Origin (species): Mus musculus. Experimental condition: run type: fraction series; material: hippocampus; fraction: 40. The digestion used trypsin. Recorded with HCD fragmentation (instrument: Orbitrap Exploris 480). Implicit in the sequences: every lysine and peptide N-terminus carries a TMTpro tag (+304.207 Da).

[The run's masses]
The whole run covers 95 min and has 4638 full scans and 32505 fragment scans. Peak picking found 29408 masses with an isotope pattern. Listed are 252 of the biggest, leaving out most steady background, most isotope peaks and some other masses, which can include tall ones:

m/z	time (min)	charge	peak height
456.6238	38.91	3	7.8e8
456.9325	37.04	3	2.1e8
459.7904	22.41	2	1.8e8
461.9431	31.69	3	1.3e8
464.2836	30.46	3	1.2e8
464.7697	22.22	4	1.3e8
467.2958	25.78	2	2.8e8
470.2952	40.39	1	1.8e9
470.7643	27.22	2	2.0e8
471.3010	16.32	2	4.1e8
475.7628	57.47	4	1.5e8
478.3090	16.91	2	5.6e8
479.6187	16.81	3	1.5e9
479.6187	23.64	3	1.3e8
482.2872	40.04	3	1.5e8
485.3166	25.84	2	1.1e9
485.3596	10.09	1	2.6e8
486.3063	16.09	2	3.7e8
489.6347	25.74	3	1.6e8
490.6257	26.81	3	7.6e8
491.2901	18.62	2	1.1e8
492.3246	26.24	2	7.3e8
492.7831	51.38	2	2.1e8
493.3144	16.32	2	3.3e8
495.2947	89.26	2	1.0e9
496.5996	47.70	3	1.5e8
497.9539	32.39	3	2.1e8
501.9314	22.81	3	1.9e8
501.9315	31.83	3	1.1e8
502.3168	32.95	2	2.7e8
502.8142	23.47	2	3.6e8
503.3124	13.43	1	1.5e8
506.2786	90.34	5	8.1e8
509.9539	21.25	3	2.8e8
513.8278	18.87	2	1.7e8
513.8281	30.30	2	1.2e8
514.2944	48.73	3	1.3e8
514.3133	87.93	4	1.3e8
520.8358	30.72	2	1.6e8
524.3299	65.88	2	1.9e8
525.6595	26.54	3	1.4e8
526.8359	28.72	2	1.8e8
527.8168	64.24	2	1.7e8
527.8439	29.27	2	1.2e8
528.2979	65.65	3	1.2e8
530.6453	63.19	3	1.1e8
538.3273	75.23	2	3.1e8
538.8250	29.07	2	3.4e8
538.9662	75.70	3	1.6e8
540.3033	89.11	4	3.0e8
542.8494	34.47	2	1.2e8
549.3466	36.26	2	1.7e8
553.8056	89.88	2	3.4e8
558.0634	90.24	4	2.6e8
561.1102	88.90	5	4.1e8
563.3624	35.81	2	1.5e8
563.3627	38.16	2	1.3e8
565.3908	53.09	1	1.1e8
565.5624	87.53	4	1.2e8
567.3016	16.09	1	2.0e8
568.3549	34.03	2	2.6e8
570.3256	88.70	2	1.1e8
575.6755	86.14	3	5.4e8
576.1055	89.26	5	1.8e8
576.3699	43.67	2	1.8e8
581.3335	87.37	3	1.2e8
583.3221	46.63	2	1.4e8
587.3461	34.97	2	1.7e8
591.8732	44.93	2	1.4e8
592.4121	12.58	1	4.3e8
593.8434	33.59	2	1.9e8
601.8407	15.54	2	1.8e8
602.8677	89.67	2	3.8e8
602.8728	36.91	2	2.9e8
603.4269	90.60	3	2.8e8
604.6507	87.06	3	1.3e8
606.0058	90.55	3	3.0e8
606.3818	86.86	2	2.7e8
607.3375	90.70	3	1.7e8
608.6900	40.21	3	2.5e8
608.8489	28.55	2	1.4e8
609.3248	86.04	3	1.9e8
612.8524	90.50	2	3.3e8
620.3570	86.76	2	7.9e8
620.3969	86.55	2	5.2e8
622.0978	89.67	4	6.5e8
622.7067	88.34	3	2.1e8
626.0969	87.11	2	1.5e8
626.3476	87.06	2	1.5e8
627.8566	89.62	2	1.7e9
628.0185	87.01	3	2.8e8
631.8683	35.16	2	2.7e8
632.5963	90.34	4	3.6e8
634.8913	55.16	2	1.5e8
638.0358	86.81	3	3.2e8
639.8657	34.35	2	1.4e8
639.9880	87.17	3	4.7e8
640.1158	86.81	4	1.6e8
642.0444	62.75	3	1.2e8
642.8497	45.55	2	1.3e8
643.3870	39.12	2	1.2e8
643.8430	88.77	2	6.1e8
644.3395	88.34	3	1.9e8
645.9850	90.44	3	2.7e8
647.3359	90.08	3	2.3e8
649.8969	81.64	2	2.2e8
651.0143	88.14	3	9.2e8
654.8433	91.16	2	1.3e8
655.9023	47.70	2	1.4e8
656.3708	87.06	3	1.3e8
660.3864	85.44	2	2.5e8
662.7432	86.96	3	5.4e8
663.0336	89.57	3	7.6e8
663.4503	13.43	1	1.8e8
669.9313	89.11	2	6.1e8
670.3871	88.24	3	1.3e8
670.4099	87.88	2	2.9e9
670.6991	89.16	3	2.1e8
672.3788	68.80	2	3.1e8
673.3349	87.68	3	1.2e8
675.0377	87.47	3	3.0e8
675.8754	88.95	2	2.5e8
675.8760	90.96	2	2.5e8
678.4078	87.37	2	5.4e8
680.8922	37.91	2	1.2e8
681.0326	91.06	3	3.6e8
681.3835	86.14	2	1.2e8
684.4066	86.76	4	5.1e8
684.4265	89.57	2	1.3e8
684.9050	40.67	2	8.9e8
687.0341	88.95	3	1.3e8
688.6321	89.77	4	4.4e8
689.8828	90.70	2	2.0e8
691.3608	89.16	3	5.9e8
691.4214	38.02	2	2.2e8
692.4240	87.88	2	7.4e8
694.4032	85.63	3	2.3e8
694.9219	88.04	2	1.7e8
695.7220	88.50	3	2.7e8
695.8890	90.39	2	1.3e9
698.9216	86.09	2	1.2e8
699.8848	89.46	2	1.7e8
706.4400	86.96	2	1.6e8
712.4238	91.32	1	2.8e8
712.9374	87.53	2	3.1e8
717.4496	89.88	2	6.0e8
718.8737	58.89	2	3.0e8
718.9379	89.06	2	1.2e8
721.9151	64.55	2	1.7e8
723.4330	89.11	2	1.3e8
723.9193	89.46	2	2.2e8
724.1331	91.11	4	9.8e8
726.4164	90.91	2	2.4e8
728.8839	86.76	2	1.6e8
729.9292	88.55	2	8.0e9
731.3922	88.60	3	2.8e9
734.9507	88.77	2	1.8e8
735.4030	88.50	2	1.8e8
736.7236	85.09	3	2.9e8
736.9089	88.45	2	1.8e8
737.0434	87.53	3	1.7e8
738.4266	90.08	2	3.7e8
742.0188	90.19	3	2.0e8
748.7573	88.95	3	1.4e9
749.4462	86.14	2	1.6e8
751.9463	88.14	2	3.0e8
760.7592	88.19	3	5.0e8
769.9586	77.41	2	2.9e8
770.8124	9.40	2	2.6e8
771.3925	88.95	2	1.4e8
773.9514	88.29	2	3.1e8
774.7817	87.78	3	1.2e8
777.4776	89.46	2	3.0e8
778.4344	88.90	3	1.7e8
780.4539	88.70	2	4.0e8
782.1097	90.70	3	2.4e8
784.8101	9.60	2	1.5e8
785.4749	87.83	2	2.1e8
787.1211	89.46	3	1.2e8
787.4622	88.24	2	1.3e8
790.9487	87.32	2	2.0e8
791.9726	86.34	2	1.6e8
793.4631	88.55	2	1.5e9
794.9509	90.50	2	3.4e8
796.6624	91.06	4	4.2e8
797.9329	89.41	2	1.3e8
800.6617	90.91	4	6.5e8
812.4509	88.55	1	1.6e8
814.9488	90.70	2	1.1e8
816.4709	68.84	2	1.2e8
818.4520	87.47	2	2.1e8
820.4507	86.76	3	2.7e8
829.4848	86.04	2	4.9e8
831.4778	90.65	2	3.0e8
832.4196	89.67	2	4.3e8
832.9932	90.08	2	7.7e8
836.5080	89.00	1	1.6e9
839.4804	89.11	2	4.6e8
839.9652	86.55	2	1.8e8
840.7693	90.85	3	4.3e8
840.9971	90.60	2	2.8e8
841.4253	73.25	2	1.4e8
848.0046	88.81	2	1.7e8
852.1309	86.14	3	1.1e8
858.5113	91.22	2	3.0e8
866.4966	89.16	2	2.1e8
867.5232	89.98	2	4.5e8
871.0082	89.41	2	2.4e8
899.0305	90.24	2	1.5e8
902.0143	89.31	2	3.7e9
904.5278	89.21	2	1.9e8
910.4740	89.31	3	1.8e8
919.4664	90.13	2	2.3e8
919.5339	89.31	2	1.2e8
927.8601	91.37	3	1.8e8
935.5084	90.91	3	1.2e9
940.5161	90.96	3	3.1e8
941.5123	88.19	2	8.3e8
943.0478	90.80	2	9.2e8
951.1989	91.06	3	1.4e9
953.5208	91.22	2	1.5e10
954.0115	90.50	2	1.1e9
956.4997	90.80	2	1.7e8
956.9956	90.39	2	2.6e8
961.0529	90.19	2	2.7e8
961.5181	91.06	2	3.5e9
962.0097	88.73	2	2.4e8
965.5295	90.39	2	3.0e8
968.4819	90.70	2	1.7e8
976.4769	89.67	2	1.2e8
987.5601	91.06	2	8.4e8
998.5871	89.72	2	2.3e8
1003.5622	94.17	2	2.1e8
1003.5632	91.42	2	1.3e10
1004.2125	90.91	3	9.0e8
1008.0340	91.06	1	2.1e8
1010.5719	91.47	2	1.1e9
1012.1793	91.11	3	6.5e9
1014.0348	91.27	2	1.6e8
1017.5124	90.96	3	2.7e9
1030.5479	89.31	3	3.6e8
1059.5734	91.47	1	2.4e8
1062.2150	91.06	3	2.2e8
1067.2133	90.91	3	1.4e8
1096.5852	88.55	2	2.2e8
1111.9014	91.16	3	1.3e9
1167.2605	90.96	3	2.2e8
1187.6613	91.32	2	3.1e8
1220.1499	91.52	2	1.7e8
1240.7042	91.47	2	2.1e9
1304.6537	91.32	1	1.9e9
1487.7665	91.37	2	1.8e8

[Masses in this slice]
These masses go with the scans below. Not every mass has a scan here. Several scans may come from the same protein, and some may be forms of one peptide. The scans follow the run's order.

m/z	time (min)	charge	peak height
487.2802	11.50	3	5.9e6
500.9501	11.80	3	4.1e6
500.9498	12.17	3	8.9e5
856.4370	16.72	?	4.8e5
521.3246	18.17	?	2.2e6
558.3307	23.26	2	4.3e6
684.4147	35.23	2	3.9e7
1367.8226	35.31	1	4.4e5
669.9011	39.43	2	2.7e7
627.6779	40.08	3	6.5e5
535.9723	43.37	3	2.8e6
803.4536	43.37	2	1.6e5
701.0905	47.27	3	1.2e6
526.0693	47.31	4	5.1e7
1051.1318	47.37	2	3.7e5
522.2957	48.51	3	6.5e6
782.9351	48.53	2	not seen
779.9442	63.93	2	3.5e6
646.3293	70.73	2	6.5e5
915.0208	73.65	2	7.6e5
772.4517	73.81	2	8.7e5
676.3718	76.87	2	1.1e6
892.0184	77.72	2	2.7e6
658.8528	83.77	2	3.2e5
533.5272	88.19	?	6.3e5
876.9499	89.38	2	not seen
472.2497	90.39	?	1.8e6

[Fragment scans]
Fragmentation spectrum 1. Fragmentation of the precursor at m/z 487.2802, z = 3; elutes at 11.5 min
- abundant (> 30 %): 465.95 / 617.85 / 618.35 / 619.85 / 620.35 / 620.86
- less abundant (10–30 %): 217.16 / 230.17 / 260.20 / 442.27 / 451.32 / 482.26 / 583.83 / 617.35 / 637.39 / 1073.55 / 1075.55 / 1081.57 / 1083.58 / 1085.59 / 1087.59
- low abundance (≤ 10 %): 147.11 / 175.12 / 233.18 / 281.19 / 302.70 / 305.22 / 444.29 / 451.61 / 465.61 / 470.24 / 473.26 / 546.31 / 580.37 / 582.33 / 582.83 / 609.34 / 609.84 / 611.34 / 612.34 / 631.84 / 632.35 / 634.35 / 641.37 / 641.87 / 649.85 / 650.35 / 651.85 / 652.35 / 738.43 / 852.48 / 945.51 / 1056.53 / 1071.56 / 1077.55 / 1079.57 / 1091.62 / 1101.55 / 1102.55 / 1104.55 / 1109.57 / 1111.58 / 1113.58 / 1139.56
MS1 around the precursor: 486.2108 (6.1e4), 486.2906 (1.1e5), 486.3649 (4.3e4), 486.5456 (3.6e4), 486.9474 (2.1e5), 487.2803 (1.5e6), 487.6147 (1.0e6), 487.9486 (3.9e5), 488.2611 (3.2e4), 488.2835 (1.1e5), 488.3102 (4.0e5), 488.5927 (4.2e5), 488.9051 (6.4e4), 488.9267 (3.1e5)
Ion assignments: 451.32 y1+; 580.37 y2+; 637.39 y3+; 738.43 y4+; 852.48 y5+; 620.35 y3-NH3+; 945.51 b6-CH4SO+; 465.95 precursor-CH4SO+++; 305.22 cleaved tag
Possible sequences:
#1 RM[Oxidation]NTGEK - 90%

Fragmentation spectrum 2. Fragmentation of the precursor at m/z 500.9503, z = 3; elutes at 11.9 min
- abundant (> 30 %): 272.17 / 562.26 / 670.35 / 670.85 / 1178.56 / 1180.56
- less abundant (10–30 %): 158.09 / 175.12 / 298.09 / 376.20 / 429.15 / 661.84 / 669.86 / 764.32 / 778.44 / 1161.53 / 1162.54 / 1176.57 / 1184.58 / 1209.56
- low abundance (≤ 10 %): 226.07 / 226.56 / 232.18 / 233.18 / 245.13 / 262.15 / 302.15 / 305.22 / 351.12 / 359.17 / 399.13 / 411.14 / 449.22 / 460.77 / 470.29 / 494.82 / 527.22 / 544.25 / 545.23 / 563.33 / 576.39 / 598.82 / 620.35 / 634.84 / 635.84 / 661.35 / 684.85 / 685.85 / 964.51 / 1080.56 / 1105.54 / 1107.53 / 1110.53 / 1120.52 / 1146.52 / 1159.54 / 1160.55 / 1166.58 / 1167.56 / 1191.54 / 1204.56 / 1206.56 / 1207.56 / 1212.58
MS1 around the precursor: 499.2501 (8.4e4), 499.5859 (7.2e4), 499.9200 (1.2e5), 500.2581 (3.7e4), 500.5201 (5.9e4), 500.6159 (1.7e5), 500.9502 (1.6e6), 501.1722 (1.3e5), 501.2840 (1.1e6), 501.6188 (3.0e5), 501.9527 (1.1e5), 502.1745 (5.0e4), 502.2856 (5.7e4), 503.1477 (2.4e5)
Ion assignments: 175.12 y1+; 262.15 y2+; 376.20 y3+; 562.26 y5+; 764.32 y7+; 470.29 b3++; 563.33 b5++; 620.35 b6++; 158.09 y1-NH3+; 245.13 y2-NH3+; 359.17 y3-NH3+; 544.25 y5-H2O+; 545.23 y5-NH3+; 305.22 cleaved tag
Possible sequences:
#1 KSDGENSR - 99%

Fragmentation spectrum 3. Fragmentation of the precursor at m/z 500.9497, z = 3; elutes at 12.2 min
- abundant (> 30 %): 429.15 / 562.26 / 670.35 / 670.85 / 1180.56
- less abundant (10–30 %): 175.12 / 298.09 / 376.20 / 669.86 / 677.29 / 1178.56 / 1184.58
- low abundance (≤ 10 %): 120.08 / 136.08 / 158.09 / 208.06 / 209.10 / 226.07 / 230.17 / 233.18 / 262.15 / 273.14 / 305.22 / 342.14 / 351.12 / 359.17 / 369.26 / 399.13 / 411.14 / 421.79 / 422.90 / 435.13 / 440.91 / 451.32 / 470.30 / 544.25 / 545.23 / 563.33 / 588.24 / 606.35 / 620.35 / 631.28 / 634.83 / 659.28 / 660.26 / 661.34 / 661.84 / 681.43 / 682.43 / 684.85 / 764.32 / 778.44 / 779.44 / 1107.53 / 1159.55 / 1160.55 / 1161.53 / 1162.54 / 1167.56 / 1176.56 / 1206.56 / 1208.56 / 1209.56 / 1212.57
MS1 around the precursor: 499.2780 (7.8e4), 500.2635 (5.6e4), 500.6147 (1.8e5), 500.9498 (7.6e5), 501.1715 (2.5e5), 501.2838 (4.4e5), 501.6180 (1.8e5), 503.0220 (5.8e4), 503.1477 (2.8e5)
The same precursor as scan 2 and at about the same time. The peaks in common include that scan's b3++, b5++, b6++, y1+, y2+, y3+, y5+ and y7+.
Ion assignments: 175.12 y1+; 262.15 y2+; 376.20 y3+; 562.26 y5+; 677.29 y6+; 764.32 y7+; 369.26 b1++; 470.30 b3++; 563.33 b5++; 620.35 b6++; 158.09 y1-NH3+; 359.17 y3-NH3+; 544.25 y5-H2O+; 545.23 y5-NH3+; 659.28 y6-H2O+; 660.26 y6-NH3+; 305.22 cleaved tag
Possible sequences:
#1 KSDGENSR - 99%

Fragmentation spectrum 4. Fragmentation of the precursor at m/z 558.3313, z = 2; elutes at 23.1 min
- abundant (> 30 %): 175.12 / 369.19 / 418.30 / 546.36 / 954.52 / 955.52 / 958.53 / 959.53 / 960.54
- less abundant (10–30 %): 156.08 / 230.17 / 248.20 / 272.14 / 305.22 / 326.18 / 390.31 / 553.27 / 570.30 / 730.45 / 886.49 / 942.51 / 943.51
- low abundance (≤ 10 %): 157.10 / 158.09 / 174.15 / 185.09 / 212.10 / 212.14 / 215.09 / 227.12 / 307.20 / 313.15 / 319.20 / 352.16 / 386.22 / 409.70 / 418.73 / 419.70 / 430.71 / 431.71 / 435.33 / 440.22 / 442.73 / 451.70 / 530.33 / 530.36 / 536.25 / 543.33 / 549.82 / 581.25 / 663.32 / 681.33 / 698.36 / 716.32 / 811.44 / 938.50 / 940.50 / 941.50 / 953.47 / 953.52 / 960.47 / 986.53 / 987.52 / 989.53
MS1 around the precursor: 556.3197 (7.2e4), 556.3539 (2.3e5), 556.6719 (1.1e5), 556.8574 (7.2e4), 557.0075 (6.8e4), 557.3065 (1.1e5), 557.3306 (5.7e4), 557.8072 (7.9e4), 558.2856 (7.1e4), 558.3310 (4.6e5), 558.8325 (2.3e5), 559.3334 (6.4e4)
Ion assignments: 175.12 y1+; 386.22 y3+; 570.30 y5+; 698.36 y6+; 418.30 b1+; 546.36 b2+; 730.45 b4+; 158.09 y1-NH3+; 272.14 y2-NH3+; 369.19 y3-NH3+; 553.27 y5-NH3+; 681.33 y6-NH3+; 390.31 a1+; 549.82 precursor-NH3++; 313.15 internal QPS; 305.22 cleaved tag
Possible sequences:
#1 LQPSPNR - 80%

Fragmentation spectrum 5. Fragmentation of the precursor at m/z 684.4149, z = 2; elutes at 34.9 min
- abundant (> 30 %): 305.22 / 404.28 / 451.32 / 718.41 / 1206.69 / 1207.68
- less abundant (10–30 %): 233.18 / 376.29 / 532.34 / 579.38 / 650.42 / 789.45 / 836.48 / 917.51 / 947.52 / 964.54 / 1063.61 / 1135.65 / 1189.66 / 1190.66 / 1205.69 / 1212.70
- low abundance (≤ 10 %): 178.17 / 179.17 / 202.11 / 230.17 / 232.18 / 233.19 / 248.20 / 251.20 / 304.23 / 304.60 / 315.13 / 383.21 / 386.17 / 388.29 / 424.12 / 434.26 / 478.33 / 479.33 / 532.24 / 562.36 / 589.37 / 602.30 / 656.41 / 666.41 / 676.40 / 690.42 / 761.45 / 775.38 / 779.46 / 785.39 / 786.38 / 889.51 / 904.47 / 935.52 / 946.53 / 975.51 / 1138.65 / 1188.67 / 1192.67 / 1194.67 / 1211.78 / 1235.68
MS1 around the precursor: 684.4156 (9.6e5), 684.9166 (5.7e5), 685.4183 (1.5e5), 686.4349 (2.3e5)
Ion assignments: 451.32 y1+; 579.38 y2+; 650.42 y3+; 779.46 y4+; 836.48 y5+; 964.54 y6+; 404.28 b1+; 532.34 b2+; 589.37 b3+; 718.41 b4+; 789.45 b5+; 917.51 b6+; 562.36 y2-NH3+; 761.45 y4-H2O+; 946.53 y6-H2O+; 947.52 y6-NH3+; 376.29 a1+; 690.42 a4+; 889.51 a6+; 315.13 internal QGE; 386.17 internal QGEA; 305.22 cleaved tag
Possible sequences:
#1 VQGEAQK - 99%

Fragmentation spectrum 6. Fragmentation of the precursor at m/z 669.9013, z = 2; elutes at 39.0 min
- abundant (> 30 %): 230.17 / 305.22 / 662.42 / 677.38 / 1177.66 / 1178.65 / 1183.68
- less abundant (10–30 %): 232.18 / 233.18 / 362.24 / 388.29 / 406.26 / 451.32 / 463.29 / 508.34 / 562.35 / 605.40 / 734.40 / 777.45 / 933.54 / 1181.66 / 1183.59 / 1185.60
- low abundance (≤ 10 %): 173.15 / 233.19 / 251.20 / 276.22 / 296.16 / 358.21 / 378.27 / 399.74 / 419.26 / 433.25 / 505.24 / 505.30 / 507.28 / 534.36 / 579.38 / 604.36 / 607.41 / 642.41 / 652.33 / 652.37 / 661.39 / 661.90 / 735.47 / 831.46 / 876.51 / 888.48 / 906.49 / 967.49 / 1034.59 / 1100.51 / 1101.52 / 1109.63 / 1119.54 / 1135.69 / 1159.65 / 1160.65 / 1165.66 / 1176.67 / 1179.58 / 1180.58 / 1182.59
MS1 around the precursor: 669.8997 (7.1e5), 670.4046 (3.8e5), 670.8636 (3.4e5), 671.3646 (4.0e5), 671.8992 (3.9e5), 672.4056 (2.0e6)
Ion assignments: 451.32 y1+; 508.34 y2+; 605.40 y3+; 662.42 y4+; 777.45 y5+; 876.51 y6+; 362.24 b1+; 463.29 b2+; 562.35 b3+; 677.38 b4+; 734.40 b5+; 831.46 b6+; 888.48 b7+; 534.36 a3+; 661.39 precursor-NH3++; 305.22 cleaved tag
Possible sequences:
#1 GTVDGPGK - 99%

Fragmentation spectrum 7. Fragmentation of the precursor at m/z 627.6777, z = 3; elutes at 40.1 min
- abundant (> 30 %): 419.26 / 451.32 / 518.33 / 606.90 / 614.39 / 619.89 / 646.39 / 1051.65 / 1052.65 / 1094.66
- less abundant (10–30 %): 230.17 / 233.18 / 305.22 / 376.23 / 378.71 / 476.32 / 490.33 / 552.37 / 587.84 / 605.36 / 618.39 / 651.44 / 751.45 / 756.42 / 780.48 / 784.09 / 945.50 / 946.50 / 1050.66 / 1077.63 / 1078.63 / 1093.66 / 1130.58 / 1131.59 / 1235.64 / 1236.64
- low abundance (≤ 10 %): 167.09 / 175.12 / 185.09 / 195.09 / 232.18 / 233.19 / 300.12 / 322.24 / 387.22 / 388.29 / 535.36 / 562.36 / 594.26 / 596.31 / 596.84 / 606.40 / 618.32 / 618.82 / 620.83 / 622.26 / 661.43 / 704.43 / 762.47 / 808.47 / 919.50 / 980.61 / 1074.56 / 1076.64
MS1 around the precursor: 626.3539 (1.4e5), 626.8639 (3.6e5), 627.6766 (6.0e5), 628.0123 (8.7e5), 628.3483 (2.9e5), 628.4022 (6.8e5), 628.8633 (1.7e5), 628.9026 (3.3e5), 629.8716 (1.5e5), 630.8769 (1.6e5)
Ion assignments: 451.32 y1+; 614.39 y2+; 751.45 y3+; 376.23 y3++; 808.47 y4+; 1235.64 y8+; 618.32 y8++; 419.26 b1+; 518.33 b2+; 646.39 b3+; 945.50 b6+; 1130.58 b8+; 919.50 y5-NH3+; 490.33 a2+; 618.39 a3+; 300.12 internal PSD; 622.26 internal PSDQGH; 305.22 cleaved tag; 618.82 y8++ M+1; 946.50 b6+ M+1; 1131.59 b8+ M+1
Possible sequences:
#1 NVQPSDQGHYK - 99%

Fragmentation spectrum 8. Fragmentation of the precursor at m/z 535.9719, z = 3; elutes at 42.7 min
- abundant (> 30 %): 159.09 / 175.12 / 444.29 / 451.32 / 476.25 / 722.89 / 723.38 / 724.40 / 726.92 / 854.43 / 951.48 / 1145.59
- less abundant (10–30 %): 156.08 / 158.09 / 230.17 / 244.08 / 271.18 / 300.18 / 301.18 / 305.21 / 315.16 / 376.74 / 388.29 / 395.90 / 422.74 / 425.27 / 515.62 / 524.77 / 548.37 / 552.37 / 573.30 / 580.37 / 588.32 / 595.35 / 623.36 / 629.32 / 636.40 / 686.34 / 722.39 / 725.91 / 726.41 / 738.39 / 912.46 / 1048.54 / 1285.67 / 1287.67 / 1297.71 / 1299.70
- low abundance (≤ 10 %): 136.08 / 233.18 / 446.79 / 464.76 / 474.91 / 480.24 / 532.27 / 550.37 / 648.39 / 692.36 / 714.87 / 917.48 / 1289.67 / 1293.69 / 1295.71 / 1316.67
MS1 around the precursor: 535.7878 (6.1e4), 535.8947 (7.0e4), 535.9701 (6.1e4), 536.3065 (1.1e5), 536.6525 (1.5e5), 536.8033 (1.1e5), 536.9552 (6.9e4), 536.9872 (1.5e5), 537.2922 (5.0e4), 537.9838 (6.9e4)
Ion assignments: 175.12 y1+; 532.27 y5+; 629.32 y6+; 315.16 y6++; 686.34 y7+; 854.43 y9+; 951.48 y10+; 476.25 y10++; 1048.54 y11+; 524.77 y11++; 1145.59 y12+; 573.30 y12++; 376.74 b4++; 425.27 b5++; 623.36 b11++; 158.09 y1-NH3+; 271.18 b2-NH3++; 159.09 immonium W; 305.21 cleaved tag
Possible sequences:
#1 RPPPPAGPGGGWR - 99%

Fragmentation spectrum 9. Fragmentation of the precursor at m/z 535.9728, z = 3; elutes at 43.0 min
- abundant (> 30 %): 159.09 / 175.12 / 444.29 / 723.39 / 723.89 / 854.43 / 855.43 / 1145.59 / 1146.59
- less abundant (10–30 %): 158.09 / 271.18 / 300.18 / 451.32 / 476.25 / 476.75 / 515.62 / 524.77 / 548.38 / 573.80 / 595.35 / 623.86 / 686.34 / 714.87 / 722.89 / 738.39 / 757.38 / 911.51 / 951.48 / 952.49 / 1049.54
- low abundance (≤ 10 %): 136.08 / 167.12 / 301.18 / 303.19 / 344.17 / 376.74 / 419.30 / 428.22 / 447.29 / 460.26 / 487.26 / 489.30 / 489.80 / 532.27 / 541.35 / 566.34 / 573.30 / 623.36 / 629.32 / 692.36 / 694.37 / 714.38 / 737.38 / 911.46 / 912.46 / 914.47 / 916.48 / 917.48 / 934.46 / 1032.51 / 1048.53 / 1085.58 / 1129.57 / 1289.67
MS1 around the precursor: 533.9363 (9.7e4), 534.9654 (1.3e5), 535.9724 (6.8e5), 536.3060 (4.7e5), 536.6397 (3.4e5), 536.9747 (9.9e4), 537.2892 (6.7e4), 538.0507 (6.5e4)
Same precursor as scan 8 and at about the same time. The peaks in common include that scan's y7+, y9+, y10+, y10++, y11+, y11++, y12+ and y12++.
Ion assignments: 175.12 y1+; 532.27 y5+; 629.32 y6+; 686.34 y7+; 757.38 y8+; 854.43 y9+; 951.48 y10+; 476.25 y10++; 1048.53 y11+; 524.77 y11++; 1145.59 y12+; 573.30 y12++; 376.74 b4++; 489.30 b7++; 566.34 b9++; 623.36 b11++; 158.09 y1-NH3+; 344.17 y2-NH3+; 934.46 y10-NH3+; 541.35 b2-NH3+; 271.18 b2-NH3++; 460.26 internal PPPPA; 159.09 immonium W; 489.80 b7++ M+1; 952.49 y10+ M+1
Possible sequences:
#1 RPPPPAGPGGGWR - 99%

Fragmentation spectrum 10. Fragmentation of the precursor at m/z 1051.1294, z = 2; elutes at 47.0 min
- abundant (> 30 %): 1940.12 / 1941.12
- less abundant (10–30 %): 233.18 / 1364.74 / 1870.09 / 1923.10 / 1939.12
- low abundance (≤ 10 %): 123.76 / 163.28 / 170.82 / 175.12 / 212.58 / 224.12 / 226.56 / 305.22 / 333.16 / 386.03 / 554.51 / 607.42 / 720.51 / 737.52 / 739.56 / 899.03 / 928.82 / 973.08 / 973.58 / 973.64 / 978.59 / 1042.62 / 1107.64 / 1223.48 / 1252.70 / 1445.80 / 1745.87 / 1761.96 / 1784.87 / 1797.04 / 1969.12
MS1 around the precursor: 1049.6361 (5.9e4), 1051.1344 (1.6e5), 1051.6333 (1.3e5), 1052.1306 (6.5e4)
Ion assignments: 175.12 y1+; 607.42 y2+; 720.51 y3+; 978.59 y5+; 1107.64 y6+; 1364.74 y8+; 737.52 b1+; 1252.70 b5+; 1042.62 precursor-NH3++; 305.22 cleaved tag
Possible sequences:
#1 KQEEEEIKR - 99%

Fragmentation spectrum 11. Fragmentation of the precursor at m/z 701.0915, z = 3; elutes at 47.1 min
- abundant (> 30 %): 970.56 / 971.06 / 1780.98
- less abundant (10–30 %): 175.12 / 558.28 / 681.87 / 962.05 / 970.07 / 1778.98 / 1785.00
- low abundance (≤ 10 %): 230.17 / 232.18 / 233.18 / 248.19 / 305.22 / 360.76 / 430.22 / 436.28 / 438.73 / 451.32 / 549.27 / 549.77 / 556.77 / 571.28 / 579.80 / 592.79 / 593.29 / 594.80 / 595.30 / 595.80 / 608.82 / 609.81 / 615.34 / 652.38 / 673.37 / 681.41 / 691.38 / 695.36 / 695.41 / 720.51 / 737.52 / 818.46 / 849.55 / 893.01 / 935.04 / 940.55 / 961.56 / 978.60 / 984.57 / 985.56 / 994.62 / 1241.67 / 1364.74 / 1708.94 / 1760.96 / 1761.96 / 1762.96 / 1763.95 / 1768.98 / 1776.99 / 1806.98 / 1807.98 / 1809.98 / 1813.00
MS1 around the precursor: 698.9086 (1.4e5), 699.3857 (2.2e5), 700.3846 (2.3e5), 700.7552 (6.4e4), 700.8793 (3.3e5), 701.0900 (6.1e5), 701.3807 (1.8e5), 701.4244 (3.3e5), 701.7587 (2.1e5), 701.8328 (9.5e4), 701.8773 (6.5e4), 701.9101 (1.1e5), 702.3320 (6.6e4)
The same neutral mass as scan 10, at another charge and at about the same time. Shared peaks include scan 10's b1+, y1+, y3+, y5+ and y8+.
Ion assignments: 175.12 y1+; 720.51 y3+; 360.76 y3++; 849.55 y4+; 978.60 y5+; 1364.74 y8+; 737.52 b1+; 994.62 b3+; 691.38 b6++; 961.56 y5-NH3+; 695.41 precursor-NH3+++; 305.22 cleaved tag
Possible sequences:
#1 KQEEEEIKR - 90%

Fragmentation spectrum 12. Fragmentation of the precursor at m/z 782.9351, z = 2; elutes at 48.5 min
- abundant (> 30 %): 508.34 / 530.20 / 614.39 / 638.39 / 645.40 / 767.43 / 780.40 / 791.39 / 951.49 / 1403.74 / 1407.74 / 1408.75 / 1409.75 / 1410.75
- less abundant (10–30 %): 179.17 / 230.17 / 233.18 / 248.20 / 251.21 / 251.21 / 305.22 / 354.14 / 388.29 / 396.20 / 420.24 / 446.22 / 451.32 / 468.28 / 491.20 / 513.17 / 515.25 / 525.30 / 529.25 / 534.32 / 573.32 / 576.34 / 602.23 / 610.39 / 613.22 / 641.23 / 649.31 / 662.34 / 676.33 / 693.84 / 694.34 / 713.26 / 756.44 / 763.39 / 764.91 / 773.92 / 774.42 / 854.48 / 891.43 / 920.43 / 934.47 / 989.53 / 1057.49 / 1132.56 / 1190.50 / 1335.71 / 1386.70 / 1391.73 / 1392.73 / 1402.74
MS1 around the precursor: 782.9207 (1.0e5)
Ion assignments: 451.32 y1+; 614.39 y2+; 989.53 y5+; 573.32 y6++; 420.24 b1+; 576.34 b2+; 951.49 b5+; 934.47 b5-NH3+; 645.40 a3+; 774.42 precursor-NH3++; 305.22 cleaved tag
Possible sequences:
#1 DRPYDYK - 85%

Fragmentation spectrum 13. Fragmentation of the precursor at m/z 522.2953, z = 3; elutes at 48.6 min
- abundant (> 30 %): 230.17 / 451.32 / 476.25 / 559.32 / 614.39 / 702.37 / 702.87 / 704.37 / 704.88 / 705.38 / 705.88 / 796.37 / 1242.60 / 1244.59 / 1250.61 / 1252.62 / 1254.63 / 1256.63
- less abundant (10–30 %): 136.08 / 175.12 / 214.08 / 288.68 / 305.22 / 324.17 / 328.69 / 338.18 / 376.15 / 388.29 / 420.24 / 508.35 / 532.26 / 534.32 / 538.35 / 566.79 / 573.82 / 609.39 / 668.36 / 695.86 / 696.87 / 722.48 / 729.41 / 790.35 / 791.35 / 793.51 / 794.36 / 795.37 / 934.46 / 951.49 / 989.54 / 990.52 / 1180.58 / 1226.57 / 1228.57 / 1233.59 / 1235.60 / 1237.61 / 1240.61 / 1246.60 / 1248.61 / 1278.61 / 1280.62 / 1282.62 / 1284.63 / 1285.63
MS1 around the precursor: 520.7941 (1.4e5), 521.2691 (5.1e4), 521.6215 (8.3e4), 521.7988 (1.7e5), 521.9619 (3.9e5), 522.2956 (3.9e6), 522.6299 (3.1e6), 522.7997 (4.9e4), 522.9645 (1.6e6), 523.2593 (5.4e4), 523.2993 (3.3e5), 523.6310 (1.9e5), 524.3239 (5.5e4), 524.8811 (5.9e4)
The same neutral mass as scan 12, in a different charge state and at about the same time. The peaks in common include that scan's b1+, b5+, y1+, y2+ and y5+.
Ion assignments: 451.32 y1+; 614.39 y2+; 729.41 y3+; 989.54 y5+; 420.24 b1+; 288.68 b2++; 951.49 b5+; 476.25 b5++; 559.32 b2-NH3+; 328.69 b3-NH3++; 934.46 b5-NH3+; 376.15 internal PYD; 532.26 internal RPYD; 136.08 immonium Y; 305.22 cleaved tag
Possible sequences:
#1 DRPYDYK - 98%

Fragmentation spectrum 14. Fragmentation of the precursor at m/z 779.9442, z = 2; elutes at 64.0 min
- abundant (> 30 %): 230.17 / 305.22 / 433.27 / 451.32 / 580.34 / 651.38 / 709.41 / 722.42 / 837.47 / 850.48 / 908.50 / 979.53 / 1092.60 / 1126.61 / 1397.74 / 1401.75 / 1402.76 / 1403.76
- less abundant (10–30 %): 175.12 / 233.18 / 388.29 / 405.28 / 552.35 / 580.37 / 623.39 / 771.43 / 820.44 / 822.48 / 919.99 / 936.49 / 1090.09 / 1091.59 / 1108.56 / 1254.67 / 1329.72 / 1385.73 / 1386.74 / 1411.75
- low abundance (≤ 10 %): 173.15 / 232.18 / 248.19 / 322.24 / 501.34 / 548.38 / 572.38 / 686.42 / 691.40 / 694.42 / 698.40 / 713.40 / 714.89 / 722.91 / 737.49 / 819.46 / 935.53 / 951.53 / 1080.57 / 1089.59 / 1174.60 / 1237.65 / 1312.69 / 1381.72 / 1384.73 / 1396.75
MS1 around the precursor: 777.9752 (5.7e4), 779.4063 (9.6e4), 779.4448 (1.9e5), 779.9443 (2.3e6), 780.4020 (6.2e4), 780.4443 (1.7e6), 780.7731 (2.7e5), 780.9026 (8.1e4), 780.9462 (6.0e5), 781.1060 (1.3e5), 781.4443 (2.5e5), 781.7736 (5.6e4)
Ion assignments: 451.32 y1+; 580.37 y2+; 709.41 y3+; 837.47 y4+; 908.50 y5+; 1126.61 y7+; 433.27 b1+; 580.34 b2+; 651.38 b3+; 722.42 b4+; 850.48 b5+; 979.53 b6+; 1108.56 b7+; 691.40 y3-H2O+; 819.46 y4-H2O+; 820.44 y4-NH3+; 405.28 a1+; 552.35 a2+; 623.39 a3+; 694.42 a4+; 822.48 a5+; 951.53 a6+; 1080.57 a7+; 771.43 precursor-NH3++; 305.22 cleaved tag
Possible sequences:
#1 QFAAQEEK - 99%

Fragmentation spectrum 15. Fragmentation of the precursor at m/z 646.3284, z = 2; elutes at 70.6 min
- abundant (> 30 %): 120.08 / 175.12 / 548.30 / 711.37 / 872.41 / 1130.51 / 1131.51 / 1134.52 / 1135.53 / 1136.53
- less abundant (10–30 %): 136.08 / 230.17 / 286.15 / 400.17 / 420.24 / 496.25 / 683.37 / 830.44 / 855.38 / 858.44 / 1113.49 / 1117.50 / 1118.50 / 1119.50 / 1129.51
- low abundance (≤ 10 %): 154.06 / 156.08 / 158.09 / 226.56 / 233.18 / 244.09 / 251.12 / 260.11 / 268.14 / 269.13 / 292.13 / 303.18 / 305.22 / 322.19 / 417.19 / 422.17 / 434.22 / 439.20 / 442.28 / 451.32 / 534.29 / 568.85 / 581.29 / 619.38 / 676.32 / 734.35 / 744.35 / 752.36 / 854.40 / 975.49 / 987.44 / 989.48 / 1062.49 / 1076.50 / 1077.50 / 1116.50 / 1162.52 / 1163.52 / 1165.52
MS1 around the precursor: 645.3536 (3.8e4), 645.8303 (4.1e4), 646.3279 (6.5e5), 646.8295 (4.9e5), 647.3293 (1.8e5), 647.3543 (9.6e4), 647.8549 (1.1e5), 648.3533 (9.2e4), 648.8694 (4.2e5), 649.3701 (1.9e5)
Ion assignments: 175.12 y1+; 303.18 y2+; 434.22 y3+; 581.29 y4+; 744.35 y5+; 872.41 y6+; 420.24 b1+; 548.30 b2+; 711.37 b3+; 858.44 b4+; 989.48 b5+; 158.09 y1-NH3+; 286.15 y2-NH3+; 417.19 y3-NH3+; 855.38 y6-NH3+; 683.37 a3+; 830.44 a4+; 260.11 internal MQ; 292.13 internal QY; 439.20 internal QYF; 120.08 immonium F; 136.08 immonium Y; 305.22 cleaved tag
Possible sequences:
#1 DQYFMQR - 99%

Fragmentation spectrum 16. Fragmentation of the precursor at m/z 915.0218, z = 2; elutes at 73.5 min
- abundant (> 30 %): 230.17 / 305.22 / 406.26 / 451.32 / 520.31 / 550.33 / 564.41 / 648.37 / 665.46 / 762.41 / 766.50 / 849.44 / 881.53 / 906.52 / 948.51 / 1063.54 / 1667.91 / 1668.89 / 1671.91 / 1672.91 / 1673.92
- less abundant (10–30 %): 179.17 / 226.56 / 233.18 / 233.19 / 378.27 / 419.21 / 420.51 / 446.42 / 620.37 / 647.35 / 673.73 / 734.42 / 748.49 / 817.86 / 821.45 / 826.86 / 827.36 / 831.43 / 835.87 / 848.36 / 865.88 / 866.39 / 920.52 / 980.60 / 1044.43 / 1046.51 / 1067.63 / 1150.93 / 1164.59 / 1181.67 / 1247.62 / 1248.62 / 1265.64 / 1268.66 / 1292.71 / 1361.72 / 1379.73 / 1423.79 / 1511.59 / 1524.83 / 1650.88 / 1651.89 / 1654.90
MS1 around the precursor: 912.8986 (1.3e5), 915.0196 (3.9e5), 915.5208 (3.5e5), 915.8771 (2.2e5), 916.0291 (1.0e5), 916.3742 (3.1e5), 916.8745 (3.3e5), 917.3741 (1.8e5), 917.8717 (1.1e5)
Ion assignments: 451.32 y1+; 564.41 y2+; 665.46 y3+; 766.50 y4+; 881.53 y5+; 980.60 y6+; 1067.63 y7+; 1181.67 y8+; 1423.79 y10+; 406.26 b1+; 520.31 b2+; 648.37 b3+; 762.41 b4+; 849.44 b5+; 948.51 b6+; 1063.54 b7+; 1164.59 b8+; 1265.64 b9+; 748.49 y4-H2O+; 1292.71 y9-NH3+; 831.43 b5-H2O+; 1046.51 b7-NH3+; 1247.62 b9-H2O+; 378.27 a1+; 620.37 a3+; 734.42 a4+; 821.45 a5+; 920.52 a6+; 906.52 precursor-NH3++; 305.22 cleaved tag; 1248.62 b9-H2O+ M+1
Possible sequences:
#1 TNQNSVDTTLK - 99%

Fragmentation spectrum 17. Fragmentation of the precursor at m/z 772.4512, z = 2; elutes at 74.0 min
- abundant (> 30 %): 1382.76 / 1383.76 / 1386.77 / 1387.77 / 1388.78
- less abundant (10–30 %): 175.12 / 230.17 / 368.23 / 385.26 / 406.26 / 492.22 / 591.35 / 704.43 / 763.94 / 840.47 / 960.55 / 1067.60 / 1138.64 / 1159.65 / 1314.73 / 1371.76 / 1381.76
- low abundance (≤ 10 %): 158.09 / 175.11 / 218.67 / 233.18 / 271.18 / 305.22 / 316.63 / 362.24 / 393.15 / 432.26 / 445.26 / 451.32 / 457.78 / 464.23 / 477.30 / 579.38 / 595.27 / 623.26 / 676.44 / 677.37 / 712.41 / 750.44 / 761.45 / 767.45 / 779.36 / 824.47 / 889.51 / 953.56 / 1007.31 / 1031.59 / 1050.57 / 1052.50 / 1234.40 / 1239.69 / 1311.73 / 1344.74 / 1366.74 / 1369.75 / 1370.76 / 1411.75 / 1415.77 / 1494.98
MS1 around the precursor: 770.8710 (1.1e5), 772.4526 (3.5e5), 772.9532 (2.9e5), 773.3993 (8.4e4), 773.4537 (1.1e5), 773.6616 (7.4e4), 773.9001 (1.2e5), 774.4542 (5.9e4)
Ion assignments: 175.12 y1+; 385.26 y3+; 712.41 y7+; 840.47 y9+; 953.56 y10+; 1067.60 y11+; 1138.64 y12+; 406.26 b1+; 477.30 b2+; 591.35 b3+; 704.43 b4+; 761.45 b5+; 889.51 b7+; 960.55 b8+; 1031.59 b9+; 1159.65 b10+; 158.09 y1-NH3+; 271.18 y2-NH3+; 368.23 y3-NH3+; 1050.57 y11-NH3+; 676.44 a4+; 763.94 precursor-NH3++; 305.22 cleaved tag
Possible sequences:
#1 TANLGAGAAQPLR - 99%

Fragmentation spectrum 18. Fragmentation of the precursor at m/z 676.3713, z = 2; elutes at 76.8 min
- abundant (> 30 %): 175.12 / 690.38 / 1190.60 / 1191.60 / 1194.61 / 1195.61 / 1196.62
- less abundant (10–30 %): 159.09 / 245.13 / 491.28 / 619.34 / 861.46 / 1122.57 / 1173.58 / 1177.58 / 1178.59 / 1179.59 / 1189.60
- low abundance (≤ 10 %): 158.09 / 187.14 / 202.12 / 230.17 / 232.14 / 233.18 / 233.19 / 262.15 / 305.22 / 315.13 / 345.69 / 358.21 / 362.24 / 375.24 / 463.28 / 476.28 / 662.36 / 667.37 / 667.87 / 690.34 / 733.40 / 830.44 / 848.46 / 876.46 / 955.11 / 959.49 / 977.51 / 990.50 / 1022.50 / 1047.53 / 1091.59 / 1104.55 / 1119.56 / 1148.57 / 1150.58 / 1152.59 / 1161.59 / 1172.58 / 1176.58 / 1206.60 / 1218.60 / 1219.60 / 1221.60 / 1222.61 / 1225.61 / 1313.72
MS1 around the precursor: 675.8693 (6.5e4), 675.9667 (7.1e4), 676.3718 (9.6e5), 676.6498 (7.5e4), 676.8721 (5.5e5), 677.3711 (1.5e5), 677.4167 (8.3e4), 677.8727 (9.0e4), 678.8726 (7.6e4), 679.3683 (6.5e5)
Ion assignments: 175.12 y1+; 262.15 y2+; 375.24 y3+; 476.28 y4+; 662.36 y5+; 733.40 y6+; 861.46 y7+; 990.50 y8+; 362.24 b1+; 491.28 b2+; 619.34 b3+; 690.38 b4+; 876.46 b5+; 977.51 b6+; 158.09 y1-NH3+; 245.13 y2-NH3+; 358.21 y3-NH3+; 959.49 b6-H2O+; 463.28 a2+; 848.46 a5+; 667.37 precursor-H2O++; 159.09 immonium W; 305.22 cleaved tag; 667.87 precursor-H2O++ M+1
Possible sequences:
#1 GEQAWTLSR - 99%

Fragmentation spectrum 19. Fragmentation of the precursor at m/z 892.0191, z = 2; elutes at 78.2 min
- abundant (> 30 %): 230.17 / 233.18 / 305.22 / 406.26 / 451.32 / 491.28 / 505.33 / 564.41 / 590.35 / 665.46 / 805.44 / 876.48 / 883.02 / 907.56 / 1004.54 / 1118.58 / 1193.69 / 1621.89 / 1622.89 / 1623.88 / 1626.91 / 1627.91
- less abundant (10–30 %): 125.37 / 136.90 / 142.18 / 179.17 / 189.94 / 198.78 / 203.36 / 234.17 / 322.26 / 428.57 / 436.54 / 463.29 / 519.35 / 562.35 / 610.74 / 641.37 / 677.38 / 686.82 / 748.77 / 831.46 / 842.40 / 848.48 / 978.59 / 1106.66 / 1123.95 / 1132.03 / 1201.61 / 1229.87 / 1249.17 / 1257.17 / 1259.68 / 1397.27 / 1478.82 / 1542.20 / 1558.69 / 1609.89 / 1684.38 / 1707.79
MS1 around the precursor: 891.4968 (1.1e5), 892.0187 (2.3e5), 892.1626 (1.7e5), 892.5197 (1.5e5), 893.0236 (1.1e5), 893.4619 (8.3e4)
Ion assignments: 451.32 y1+; 564.41 y2+; 665.46 y3+; 907.56 y5+; 978.59 y6+; 1106.66 y7+; 1193.69 y8+; 491.28 b2+; 590.35 b3+; 677.38 b4+; 805.44 b5+; 876.48 b6+; 1004.54 b7+; 1118.58 b8+; 1201.61 b9-H2O+; 463.29 a2+; 562.35 a3+; 848.48 a6+; 883.02 precursor-H2O++; 305.22 cleaved tag
Possible sequences:
#1 GEVSQAQNTLK - 99%

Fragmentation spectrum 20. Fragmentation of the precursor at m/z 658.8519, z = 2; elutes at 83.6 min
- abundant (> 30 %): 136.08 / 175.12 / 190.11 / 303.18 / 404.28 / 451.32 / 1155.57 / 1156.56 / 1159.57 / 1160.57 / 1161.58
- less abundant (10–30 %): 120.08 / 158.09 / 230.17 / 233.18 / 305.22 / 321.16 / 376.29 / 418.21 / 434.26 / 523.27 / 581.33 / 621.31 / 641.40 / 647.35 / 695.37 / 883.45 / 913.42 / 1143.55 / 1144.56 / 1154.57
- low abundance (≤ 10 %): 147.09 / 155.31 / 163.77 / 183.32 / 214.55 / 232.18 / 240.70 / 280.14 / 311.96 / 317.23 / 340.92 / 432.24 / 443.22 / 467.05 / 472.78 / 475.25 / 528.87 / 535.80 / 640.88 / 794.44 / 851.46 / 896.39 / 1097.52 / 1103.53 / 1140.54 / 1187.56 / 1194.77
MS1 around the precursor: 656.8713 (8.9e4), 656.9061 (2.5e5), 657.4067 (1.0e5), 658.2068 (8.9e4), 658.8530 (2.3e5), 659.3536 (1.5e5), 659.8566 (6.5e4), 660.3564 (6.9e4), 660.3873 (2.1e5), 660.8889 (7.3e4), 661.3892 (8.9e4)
Ion assignments: 175.12 y1+; 523.27 y4+; 883.45 y7+; 434.26 b1+; 581.33 b2+; 695.37 b3+; 794.44 b4+; 851.46 b5+; 158.09 y1-NH3+; 321.16 y2-NH3+; 120.08 immonium F; 136.08 immonium Y; 305.22 cleaved tag
Possible sequences:
#1 EFNVGQYR - 98%

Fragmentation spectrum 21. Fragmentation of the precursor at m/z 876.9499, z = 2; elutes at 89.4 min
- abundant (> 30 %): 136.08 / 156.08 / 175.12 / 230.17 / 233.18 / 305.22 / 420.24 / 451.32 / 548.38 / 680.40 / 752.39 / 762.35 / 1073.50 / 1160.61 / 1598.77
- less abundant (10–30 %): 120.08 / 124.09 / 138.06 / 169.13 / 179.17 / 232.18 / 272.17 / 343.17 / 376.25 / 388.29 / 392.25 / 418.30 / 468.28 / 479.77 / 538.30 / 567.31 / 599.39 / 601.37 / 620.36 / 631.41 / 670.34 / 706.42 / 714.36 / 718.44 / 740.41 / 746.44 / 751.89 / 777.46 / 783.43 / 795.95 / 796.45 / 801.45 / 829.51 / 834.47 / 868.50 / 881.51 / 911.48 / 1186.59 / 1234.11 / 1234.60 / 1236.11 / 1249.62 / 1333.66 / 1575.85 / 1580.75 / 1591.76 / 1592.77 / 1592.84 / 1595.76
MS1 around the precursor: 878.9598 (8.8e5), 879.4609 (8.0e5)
Ion assignments: 175.12 y1+; 762.35 y7+; 1073.50 y10+; 1186.59 y11+; 1333.66 y12+; 420.24 b1+; 567.31 b2+; 680.40 b3+; 777.46 b4+; 392.25 a1+; 120.08 immonium F; 305.22 cleaved tag
Possible sequences:
#1 DFLPVDTSNNNGR - 80%

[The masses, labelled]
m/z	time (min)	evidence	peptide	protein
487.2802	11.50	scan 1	RM[Oxidation]NTGEK	Stxbp1
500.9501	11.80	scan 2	KSDGENSR	Iqsec2
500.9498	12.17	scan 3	KSDGENSR	Iqsec2
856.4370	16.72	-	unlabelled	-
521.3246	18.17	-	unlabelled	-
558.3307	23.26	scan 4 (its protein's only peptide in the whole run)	LQPSPNR (uncertain)	Asap2 (or a close relative), if the peptide is right (rests on one peptide)
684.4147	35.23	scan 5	VQGEAQK	Iqsec2 (or a close relative)
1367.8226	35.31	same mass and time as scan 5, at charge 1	VQGEAQK	Iqsec2 (or a close relative)
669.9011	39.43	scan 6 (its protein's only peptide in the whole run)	GTVDGPGK	Adar (rests on one peptide)
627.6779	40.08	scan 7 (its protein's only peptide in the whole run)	NVQPSDQGHYK	Ptgfrn (rests on one peptide)
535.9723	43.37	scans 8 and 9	RPPPPAGPGGGWR	Iqsec2
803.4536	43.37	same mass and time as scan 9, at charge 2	RPPPPAGPGGGWR	Iqsec2
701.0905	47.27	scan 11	KQEEEEIKR	Iqsec2
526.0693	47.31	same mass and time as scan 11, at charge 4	KQEEEEIKR	Iqsec2
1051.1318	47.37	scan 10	KQEEEEIKR	Iqsec2
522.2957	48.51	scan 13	DRPYDYK	Slk
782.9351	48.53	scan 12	DRPYDYK	Slk
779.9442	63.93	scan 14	QFAAQEEK	Slk
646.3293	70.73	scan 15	DQYFMQR	Slk
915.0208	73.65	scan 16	TNQNSVDTTLK	Zyg11b
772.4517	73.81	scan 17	TANLGAGAAQPLR	Apoe
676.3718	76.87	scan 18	GEQAWTLSR	Zyg11b
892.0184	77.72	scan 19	GEVSQAQNTLK	Eea1
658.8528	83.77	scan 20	EFNVGQYR	Pfkfb4
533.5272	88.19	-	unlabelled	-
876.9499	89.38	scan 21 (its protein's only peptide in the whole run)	DFLPVDTSNNNGR (uncertain)	Ptprd, if the peptide is right (rests on one peptide)
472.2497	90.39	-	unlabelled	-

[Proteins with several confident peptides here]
- Scans 2, 3, 5, 8, 9, 10 and 11: 4 peptides of IQ motif and Sec7 domain 2 (Iqsec2, A0A9L6KDT1). These scans cover residues 22-34, 289-296, 360-368 and 899-905 of its 1532 residues. 1 of the peptides could also come from a close relative.
- Scans 12, 13, 14 and 15: 3 peptides of STE20-like serine/threonine-protein kinase (Slk, O54988). These scans cover residues 209-215, 1027-1033 and 1105-1112 of its 1233 residues.
- Scans 16 and 18: 2 peptides of Protein zyg-11 homolog B (Zyg11b, Q3UFS0). These scans cover residues 505-515 and 613-621 of its 744 residues.